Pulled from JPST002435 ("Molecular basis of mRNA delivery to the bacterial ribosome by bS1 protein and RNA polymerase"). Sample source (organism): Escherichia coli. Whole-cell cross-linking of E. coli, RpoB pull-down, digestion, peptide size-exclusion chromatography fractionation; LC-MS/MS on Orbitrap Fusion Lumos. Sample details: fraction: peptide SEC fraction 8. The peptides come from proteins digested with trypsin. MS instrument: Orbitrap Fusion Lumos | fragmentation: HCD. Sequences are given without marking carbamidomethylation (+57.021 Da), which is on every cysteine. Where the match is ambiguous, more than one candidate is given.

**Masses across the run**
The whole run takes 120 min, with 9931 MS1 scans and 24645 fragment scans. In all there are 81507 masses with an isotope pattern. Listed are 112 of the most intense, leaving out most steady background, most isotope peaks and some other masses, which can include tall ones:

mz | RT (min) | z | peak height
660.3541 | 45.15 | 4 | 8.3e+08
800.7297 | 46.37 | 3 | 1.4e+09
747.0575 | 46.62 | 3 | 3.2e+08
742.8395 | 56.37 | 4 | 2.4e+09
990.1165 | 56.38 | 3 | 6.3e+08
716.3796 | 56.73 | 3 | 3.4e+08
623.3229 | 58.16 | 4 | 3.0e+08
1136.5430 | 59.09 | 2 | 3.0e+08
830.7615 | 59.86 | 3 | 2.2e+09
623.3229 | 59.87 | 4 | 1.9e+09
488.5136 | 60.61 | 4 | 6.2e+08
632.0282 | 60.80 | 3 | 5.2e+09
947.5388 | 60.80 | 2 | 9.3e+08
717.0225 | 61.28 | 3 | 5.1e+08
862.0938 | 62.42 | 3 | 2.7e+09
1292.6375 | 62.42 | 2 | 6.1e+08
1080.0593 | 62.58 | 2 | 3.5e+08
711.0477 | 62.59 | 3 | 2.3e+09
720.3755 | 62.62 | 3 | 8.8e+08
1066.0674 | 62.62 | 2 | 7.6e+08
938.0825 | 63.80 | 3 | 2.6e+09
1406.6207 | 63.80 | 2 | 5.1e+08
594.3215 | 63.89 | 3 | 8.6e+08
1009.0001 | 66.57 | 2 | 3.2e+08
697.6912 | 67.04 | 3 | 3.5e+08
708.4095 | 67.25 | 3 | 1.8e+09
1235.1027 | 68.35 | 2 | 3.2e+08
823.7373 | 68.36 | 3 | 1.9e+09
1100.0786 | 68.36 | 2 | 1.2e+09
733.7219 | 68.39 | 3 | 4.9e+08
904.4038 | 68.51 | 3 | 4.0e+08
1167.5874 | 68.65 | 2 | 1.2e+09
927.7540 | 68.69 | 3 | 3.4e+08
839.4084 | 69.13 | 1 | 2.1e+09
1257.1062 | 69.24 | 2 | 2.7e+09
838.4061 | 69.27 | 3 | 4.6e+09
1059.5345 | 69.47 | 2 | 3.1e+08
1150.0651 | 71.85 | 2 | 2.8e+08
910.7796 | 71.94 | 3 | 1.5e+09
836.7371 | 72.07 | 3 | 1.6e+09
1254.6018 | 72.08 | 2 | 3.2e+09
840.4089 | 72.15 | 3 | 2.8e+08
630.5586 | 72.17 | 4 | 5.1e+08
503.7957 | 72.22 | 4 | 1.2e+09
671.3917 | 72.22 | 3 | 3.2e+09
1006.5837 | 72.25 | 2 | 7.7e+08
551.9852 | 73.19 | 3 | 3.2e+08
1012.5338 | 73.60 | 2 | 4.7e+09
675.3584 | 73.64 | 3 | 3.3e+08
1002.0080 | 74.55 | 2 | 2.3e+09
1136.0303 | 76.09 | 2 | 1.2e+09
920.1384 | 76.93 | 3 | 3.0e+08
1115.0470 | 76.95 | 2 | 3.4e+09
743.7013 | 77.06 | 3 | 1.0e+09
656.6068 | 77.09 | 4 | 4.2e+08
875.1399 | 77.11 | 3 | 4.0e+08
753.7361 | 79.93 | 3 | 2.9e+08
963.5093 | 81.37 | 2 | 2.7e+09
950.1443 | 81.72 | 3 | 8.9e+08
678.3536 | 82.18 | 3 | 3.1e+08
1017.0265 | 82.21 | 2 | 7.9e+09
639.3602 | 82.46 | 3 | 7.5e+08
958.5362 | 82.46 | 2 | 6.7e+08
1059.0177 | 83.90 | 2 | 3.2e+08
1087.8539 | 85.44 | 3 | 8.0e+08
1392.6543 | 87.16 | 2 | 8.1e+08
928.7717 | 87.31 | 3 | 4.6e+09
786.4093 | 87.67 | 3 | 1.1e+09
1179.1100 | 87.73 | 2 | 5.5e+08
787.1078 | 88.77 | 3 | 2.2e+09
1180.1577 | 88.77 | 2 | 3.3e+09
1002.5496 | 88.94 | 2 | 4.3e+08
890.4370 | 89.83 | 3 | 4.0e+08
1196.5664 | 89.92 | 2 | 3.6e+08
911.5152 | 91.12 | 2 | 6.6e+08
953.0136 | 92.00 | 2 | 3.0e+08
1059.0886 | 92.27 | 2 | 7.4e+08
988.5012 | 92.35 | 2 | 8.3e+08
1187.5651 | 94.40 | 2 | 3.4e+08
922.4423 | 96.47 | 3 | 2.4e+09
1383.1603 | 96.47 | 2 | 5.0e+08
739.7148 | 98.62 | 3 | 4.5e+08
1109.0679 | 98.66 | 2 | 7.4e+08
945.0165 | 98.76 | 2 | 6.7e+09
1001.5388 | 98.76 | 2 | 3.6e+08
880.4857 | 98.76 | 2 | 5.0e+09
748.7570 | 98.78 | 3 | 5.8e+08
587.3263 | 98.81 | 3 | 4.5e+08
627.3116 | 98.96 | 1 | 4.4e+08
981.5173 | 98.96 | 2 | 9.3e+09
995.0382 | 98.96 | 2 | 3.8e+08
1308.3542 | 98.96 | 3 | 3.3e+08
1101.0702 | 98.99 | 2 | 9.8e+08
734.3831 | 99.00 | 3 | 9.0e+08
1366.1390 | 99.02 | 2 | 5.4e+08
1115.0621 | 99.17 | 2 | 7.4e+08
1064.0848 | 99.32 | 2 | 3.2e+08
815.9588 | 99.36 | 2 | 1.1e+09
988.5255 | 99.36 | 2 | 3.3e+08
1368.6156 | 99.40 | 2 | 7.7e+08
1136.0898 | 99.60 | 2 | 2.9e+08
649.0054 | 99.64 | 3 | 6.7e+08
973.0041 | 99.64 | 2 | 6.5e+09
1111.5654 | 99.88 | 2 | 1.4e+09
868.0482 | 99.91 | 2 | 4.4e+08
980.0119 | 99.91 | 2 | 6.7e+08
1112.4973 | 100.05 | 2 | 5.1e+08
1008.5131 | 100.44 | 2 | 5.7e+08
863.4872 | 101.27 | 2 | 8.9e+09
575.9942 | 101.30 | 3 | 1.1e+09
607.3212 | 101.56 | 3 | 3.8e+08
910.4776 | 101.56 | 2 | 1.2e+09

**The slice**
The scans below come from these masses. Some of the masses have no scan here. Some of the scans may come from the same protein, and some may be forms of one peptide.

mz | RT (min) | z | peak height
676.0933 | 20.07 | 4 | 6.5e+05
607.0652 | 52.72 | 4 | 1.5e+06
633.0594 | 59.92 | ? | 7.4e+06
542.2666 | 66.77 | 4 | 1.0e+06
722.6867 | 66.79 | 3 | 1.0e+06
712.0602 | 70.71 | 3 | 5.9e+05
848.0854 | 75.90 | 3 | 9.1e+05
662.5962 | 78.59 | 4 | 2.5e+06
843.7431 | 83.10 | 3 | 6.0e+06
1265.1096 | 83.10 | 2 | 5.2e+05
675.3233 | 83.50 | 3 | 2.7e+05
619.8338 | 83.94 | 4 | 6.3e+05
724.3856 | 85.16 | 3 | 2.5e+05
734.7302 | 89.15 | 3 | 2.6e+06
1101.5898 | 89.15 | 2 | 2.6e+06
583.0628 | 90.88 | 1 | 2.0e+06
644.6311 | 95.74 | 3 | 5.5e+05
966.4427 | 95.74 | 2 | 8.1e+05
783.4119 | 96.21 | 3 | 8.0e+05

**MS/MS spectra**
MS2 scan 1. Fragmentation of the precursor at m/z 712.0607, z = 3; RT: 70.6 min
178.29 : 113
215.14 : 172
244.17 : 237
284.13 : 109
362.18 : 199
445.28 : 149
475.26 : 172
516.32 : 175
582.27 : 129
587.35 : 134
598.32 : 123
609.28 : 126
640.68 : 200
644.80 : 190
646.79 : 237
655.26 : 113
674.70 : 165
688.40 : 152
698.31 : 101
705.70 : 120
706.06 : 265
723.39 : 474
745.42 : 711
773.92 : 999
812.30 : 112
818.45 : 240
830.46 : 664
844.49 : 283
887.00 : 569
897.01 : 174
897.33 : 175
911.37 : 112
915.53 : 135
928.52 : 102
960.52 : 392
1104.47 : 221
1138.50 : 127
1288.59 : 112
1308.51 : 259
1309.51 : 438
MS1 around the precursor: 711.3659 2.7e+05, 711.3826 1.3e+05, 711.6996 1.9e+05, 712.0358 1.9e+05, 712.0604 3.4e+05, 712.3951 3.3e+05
Identified fragments: y2 at 244.17, y13++ at 723.39, y14++ at 773.92, y15++ at 830.46, y16++ at 887.00, y17++ at 960.52, y17+++ at 640.68, b2 at 215.14, b3 at 362.18, b4 at 475.26, y8-NH3 at 928.52, parent-H2O+++ at 706.06
Hits:
- LTM[Oxidation]LLTGTDNIRDVIAFPK (prob. 90%)

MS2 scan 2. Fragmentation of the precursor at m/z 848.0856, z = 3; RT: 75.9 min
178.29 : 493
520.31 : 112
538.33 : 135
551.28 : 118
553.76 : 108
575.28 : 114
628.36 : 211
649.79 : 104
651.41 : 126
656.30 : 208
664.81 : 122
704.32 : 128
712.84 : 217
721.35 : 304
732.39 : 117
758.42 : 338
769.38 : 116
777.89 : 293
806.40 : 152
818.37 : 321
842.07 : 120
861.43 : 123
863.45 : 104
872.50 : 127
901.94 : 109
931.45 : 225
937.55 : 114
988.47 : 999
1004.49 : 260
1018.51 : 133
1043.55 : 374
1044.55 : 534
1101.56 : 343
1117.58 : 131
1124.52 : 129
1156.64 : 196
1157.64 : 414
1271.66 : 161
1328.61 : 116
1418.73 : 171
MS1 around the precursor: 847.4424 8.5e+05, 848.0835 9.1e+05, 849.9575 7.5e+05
Identified fragments: y4 at 575.28, y5 at 704.32, y6 at 818.37, y7 at 931.45, y8 at 988.47, y9 at 1101.56, y9++ at 551.28, y11 at 1271.66, y12 at 1418.73, b10 at 1124.52, b12 at 1328.61, b12++ at 664.81, b13++ at 721.35, b14++ at 777.89, b15++ at 806.40, b10-H2O++ at 553.76, b12-NH3++ at 656.30, b13-NH3++ at 712.84, b14-NH3++ at 769.38
Hits:
- IHNGDMQQTVFGILGINEEE[Methyl]QR (prob. 20%)
- IHNGDMQQTVFGILGINEE[Methyl]EQR (prob. 20%)
- something else (prob. 60%)
The site of the modification is ambiguous.

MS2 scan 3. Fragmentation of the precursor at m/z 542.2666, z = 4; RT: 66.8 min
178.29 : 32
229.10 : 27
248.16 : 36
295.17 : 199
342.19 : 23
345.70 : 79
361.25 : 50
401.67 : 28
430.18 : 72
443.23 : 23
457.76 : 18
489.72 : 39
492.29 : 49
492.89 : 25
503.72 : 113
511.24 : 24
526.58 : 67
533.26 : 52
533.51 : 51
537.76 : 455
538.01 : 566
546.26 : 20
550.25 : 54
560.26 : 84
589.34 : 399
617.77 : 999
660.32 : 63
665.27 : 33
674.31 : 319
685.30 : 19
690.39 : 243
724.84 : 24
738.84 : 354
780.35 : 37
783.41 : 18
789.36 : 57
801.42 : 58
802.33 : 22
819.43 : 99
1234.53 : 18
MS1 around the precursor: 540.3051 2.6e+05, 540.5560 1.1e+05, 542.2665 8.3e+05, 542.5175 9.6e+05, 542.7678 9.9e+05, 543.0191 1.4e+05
Identified fragments: y2 at 248.16, y3 at 361.25, y4 at 492.29, y5 at 589.34, y5++ at 295.17, y6 at 690.39, y6++ at 345.70, y7 at 819.43, b4 at 550.25, b5 at 665.27, b6 at 802.33, b6++ at 401.67, b7++ at 430.18, b8++ at 503.72, b9++ at 560.26, b10 at 1234.53, b10++ at 617.77, b11++ at 674.31, b12++ at 738.84, b12+++ at 492.89, b13++ at 789.36, b13+++ at 526.58, y7-H2O at 801.42, y8-H2O++ at 457.76, b13-H2O++ at 780.35, parent-H2O++++ at 537.76, parent-NH3++++ at 538.01, internal PM at 229.10, internal PML at 342.19, internal TPML at 443.23
Hits:
- RFMDDHGFLDIETPMLTK (prob. 99%)

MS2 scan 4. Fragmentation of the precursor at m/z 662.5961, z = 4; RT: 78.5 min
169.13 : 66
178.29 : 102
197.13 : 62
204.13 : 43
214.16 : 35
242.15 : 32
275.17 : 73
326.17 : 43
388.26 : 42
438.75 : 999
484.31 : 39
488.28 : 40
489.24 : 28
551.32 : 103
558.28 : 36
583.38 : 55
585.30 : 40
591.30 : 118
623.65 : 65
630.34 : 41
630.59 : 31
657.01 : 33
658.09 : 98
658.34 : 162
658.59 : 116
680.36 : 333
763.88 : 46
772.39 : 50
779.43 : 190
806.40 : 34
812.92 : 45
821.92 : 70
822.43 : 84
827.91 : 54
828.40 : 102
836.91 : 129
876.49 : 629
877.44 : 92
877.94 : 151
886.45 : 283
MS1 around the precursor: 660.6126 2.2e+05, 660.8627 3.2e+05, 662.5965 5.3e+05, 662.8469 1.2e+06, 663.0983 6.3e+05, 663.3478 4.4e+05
Identified fragments: no ion series assigned
Hits: no reliable match

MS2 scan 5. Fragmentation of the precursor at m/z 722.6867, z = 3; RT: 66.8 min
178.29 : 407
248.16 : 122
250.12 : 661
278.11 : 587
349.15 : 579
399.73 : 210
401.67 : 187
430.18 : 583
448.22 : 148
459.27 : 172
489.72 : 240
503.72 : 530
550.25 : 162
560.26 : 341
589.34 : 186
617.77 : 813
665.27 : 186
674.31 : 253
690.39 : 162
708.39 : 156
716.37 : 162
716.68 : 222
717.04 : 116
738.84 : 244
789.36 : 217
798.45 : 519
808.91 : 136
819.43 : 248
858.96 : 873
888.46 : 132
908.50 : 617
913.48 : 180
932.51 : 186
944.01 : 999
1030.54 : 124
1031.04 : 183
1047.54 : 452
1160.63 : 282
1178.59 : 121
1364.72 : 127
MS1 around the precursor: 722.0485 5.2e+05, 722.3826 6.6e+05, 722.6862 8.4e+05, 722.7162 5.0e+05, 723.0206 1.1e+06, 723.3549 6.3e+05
The same neutral mass as scan 3, at another charge and at about the same time. Shared peaks include scan 3's b10++, b11++, b12++, b13++, y2, y5, y6 and y7.
Identified fragments: y2 at 248.16, y5 at 589.34, y6 at 690.39, y7 at 819.43, y8 at 932.51, y9 at 1047.54, y10 at 1160.63, y12 at 1364.72, y14++ at 808.91, b4 at 550.25, b5 at 665.27, b6++ at 401.67, b7++ at 430.18, b8++ at 503.72, b9++ at 560.26, b10++ at 617.77, b11++ at 674.31, b12++ at 738.84, b13++ at 789.36, parent-H2O+++ at 716.68
Hits:
- RFMDDHGFLDIETPMLTK (prob. 99%)
Looks chimeric with: NYAVGMLFLNKDPELAAAAR, 3+, precursor 722.05. Ions: b2 at 278.11, b3 at 349.15, b4 at 448.22, y5 at 459.27, y8 at 798.45, y9 at 913.48

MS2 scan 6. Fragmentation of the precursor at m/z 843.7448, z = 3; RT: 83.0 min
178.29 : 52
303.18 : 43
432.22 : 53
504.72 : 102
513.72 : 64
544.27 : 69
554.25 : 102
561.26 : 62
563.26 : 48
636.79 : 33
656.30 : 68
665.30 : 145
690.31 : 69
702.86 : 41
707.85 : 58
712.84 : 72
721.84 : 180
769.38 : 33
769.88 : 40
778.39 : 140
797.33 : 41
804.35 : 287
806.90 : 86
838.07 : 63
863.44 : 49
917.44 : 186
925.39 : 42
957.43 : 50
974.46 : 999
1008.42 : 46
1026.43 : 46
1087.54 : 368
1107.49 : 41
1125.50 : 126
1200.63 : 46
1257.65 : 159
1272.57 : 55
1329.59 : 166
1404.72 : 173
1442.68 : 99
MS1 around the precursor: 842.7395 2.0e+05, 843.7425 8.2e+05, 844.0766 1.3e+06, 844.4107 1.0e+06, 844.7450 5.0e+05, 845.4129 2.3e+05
Identified fragments: y2 at 303.18, y3 at 432.22, y4 at 561.26, y5 at 690.31, y6 at 804.35, y7 at 917.44, y8 at 974.46, y9 at 1087.54, y9++ at 544.27, y10 at 1200.63, y11 at 1257.65, y12 at 1404.72, y12++ at 702.86, b7 at 797.33, b8 at 925.39, b9 at 1026.43, b9++ at 513.72, b10 at 1125.50, b10++ at 563.26, b11 at 1272.57, b11++ at 636.79, b12 at 1329.59, b12++ at 665.30, b13 at 1442.68, b13++ at 721.84, b14++ at 778.39, b15++ at 806.90, b16++ at 863.44, y8-NH3 at 957.43, b9-H2O at 1008.42, b9-H2O++ at 504.72, b10-H2O at 1107.49, b10-H2O++ at 554.25, b12-H2O++ at 656.30, b13-H2O++ at 712.84, b14-H2O++ at 769.38, parent-NH3+++ at 838.07, b14-H2O++ iso1 at 769.88
Hits:
- IHN[Deamidated]GDMQQTVFGILGINEEEQR (prob. 85%)
- something else (prob. 15%)

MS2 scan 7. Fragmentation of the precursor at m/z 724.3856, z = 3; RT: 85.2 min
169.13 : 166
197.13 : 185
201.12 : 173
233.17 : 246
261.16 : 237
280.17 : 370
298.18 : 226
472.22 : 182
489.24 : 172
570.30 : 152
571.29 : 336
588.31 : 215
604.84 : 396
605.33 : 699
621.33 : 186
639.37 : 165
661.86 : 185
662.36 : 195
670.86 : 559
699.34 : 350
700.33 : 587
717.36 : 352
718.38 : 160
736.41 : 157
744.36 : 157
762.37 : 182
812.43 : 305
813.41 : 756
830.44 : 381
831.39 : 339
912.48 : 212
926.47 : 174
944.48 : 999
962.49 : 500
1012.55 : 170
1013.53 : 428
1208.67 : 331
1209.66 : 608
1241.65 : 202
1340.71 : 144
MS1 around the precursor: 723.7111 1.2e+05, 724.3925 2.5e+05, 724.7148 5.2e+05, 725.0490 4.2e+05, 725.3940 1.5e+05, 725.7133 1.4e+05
Identified fragments: no ion series assigned
Hits: no confident match

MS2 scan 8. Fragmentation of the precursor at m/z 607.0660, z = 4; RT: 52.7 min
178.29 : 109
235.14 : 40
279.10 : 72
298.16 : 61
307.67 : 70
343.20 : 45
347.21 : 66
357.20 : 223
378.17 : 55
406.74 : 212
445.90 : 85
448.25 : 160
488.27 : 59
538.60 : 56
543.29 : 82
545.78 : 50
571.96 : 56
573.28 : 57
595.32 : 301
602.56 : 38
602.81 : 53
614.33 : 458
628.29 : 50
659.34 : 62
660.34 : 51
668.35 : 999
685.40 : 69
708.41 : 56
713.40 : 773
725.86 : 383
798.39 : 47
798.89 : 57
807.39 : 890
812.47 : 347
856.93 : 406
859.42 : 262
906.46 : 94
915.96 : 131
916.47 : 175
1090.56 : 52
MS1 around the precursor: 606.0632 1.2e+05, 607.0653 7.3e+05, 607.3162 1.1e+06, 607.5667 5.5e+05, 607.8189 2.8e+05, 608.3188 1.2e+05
Identified fragments: y3 at 347.21, y4 at 448.25, y5 at 595.32, y5++ at 298.16, y6 at 708.41, y11++ at 668.35, y11+++ at 445.90, y12++ at 725.86, y13++ at 807.39, y13+++ at 538.60, y14++ at 856.93, y15++ at 906.46, b5 at 543.29, b6 at 614.33, b6++ at 307.67, b7 at 713.40, b7++ at 357.20, b8 at 812.47, b8++ at 406.74, b9++ at 488.27, b10 at 1090.56, b10++ at 545.78, b15++ at 859.42, b15+++ at 573.28, b16++ at 915.96, y11-H2O++ at 659.34, y13-H2O++ at 798.39, y13-NH3++ at 798.89, a7 at 685.40, parent-H2O++++ at 602.56, parent-NH3++++ at 602.81, internal YD at 279.10, internal VYD at 378.17, internal PMRNE at 628.29, b16++ iso1 at 916.47
Hits:
- GRTEVAVVYDPMRNELFTATR (prob. 99%)

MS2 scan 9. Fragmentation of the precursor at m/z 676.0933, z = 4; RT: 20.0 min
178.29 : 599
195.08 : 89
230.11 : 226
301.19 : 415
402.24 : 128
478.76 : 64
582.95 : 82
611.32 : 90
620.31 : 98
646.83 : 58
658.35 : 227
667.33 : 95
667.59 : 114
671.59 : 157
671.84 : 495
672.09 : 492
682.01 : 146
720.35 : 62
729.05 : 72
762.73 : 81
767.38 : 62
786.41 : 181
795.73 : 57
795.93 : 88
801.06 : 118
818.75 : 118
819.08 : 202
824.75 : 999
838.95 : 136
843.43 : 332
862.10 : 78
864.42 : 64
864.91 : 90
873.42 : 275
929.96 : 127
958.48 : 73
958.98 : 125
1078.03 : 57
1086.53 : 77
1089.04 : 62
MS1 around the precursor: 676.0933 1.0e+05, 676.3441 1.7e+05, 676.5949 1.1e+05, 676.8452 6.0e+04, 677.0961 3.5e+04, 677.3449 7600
Identified fragments: no ion series assigned
Hits: no confident match

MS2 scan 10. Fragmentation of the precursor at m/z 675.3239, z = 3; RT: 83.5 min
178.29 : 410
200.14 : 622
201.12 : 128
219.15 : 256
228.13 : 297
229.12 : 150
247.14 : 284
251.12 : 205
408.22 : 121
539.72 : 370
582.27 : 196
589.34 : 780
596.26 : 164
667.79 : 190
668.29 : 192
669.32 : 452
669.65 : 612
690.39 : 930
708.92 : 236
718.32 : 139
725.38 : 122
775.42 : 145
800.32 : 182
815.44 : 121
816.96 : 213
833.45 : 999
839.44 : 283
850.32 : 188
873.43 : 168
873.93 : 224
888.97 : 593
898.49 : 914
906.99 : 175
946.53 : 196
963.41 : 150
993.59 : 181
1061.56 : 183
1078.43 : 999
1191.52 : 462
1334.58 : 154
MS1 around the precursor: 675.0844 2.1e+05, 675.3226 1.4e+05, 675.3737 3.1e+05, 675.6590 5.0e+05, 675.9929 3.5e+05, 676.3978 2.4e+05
Identified fragments: y5 at 589.34, y6 at 690.39, y7 at 833.45, y8 at 946.53, y9 at 1061.56, y15++ at 873.43, b7 at 850.32, b8 at 963.41, b9 at 1078.43, b9++ at 539.72, b10 at 1191.52, b10++ at 596.26, b11 at 1334.58, b11++ at 667.79, b12++ at 718.32, y7-H2O at 815.44, y7-H2O++ at 408.22, a2 at 251.12, parent-H2O+++ at 669.32, parent-NH3+++ at 669.65, internal LD-CO at 201.12, internal LD at 229.12, b11++ iso1 at 668.29, y15++ iso1 at 873.93
Hits:
- FMDDHGFLDIE[Methyl]TPMLTK (prob. 40%)
- something else (prob. 60%)

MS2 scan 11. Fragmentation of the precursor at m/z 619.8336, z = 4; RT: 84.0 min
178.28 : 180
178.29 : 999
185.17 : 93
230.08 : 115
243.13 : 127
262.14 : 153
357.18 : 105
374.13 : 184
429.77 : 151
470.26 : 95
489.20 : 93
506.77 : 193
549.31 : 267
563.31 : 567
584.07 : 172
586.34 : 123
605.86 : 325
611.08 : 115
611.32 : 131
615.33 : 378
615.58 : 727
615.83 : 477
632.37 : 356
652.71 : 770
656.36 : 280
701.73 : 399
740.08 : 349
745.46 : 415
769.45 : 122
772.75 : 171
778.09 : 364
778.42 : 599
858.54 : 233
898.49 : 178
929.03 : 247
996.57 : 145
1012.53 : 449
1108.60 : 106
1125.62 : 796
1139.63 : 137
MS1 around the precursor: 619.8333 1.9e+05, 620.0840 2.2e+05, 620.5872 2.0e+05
Identified fragments: y5 at 632.37, y6 at 745.46, y7 at 858.54, y7++ at 429.77, y17++ at 929.03, y18+++ at 652.71, y19+++ at 701.73, y20+++ at 740.08, y21+++ at 778.09, b4 at 374.13, y11-H2O++ at 605.86, parent-H2O++++ at 615.33, parent-NH3++++ at 615.58, internal ND at 230.08, parent-NH3++++ iso1 at 615.83, y21+++ iso1 at 778.42
Hits:
- GSNDFVTNVDKAAEAVIIDTIRK (prob. 90%)

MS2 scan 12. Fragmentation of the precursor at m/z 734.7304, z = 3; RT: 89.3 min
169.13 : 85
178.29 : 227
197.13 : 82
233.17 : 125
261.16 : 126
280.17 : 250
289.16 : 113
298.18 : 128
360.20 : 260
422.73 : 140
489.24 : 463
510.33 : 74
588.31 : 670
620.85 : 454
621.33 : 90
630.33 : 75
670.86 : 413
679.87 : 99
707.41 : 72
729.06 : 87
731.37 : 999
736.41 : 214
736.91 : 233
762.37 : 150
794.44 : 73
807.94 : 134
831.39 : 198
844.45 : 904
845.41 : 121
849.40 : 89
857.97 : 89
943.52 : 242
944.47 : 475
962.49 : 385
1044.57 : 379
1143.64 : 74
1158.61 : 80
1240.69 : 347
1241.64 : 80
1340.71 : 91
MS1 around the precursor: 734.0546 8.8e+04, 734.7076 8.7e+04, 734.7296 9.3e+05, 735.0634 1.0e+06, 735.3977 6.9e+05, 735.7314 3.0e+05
Identified fragments: y2 at 289.16, y3 at 360.20, y4 at 489.24, y5 at 588.31, y6 at 731.37, y7 at 844.45, y7++ at 422.73, y8 at 943.52, y9 at 1044.57, y10 at 1143.64, y11 at 1240.69, y11++ at 620.85, b2 at 261.16, b7 at 762.37, b8 at 849.40, b9 at 962.49, b11 at 1158.61, b8-H2O at 831.39, b9-H2O at 944.47, b12-H2O at 1241.64, b13-H2O at 1340.71, a2 at 233.17, parent-NH3+++ at 729.06, internal PV-CO at 169.13, internal PV at 197.13, internal SIP-H2O at 280.17, internal SIP at 298.18, internal PVTVI at 510.33
Hits:
- IFTEDGVSIPVTVIE[Methyl]VEANR (prob. 90%)

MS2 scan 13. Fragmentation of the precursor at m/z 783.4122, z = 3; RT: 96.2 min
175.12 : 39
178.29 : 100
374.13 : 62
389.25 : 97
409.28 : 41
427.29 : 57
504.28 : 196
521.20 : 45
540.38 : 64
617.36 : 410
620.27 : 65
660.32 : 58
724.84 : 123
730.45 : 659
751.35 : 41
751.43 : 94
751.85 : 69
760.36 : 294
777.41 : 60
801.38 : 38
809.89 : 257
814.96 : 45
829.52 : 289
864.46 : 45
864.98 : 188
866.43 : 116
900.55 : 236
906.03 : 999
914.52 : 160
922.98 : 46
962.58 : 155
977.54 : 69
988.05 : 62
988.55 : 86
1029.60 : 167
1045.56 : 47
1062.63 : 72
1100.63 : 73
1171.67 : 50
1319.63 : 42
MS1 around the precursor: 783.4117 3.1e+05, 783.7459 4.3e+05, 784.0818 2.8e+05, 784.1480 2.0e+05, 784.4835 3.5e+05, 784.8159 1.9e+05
Relative to scan 11, this peptide measures about 128.09 Da lighter. Shared peaks include that scan's b4. Moved by the same mass, divided by the ion's charge: scan 11's y5 to 504.28 (y4 here), y6 to 617.36 (y5 here), y7 to 730.45 (y6 here), y17++ to 864.98 (y16++ here).
Identified fragments: y1 at 175.12, y3 at 389.25, y4 at 504.28, y5 at 617.36, y6 at 730.45, y7 at 829.52, y8 at 900.55, y9 at 1029.60, y10 at 1100.63, y11 at 1171.67, y16++ at 864.98, y17++ at 914.52, y18++ at 988.05, y19++ at 1045.56, b4 at 374.13, b5 at 521.20, b6 at 620.27, b13 at 1319.63, b13++ at 660.32, b14++ at 724.84, b15++ at 760.36, b16++ at 809.89, b17++ at 866.43, b18++ at 922.98, b15-H2O++ at 751.35, b15-NH3++ at 751.85, b16-NH3++ at 801.38, parent-H2O+++ at 777.41, y18++ iso1 at 988.55
Hits:
- GSNDFVTNVDKAAEAVIIDTIR (prob. 99%)

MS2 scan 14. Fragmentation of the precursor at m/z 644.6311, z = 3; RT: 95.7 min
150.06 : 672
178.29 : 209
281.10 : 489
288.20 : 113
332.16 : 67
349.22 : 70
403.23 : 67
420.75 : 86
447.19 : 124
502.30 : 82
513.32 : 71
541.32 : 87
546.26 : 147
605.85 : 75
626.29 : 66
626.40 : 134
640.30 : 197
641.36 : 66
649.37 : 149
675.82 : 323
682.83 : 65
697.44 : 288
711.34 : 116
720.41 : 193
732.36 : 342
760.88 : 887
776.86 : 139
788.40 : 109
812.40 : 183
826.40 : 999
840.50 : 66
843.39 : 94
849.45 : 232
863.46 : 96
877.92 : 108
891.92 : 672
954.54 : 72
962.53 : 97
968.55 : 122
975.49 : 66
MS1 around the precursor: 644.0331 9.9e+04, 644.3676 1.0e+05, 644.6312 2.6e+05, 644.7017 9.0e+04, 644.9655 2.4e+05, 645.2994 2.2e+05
Identified fragments: y1 at 150.06, y2 at 281.10, b5 at 546.26, b8 at 843.39, b12++ at 640.30, b13++ at 675.82, b14++ at 732.36, b15++ at 760.88, b16++ at 826.40, b17++ at 891.92, internal PAY at 332.16, internal PAYD at 447.19
Hits:
- VPAYDPEAVAEHAIGMMM (prob. 90%)

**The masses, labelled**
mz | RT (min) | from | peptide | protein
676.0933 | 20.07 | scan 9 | unknown | -
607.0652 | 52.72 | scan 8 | GRTEVAVVYDPMRNELFTATR | suhB
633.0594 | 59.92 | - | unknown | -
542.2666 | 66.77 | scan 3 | RFMDDHGFLDIETPMLTK | aspS
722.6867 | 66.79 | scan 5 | RFMDDHGFLDIETPMLTK | aspS
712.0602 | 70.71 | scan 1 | LTM[Oxidation]LLTGTDNIRDVIAFPK | aspS
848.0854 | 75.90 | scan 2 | IHNGDMQQTVFGILGINEEE[Methyl]QR (only a guess) | aspS, if the peptide is right
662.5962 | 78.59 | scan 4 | unknown | -
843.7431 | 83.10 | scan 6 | IHN[Deamidated]GDMQQTVFGILGINEEEQR | aspS
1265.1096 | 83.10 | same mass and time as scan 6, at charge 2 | IHN[Deamidated]GDMQQTVFGILGINEEEQR | aspS
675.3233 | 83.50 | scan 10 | FMDDHGFLDIE[Methyl]TPMLTK (only a guess) | aspS, if the peptide is right
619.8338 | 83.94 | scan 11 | GSNDFVTNVDKAAEAVIIDTIRK | suhB
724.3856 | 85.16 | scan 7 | unknown | -
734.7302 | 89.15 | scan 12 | IFTEDGVSIPVTVIE[Methyl]VEANR | rplC
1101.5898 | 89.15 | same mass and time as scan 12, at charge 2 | IFTEDGVSIPVTVIE[Methyl]VEANR | rplC
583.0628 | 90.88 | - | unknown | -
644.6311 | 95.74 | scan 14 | VPAYDPEAVAEHAIGMMM | ldhA
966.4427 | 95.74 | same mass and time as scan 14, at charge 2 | VPAYDPEAVAEHAIGMMM | ldhA
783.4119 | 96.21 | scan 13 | GSNDFVTNVDKAAEAVIIDTIR | suhB

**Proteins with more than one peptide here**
- Scans 1, 3, 5 and 6: 3 peptides of Aspartate--tRNA ligase (aspS, P21889). These scans cover residues 150-167, 490-511 and 538-556 of its 590 residues. Scans 2 and 10 may belong here too.
- Scans 8, 11 and 13: 3 peptides of Nus factor SuhB (suhB, P0ADG6). These scans cover residues 35-57 and 109-129 of its 267 residues.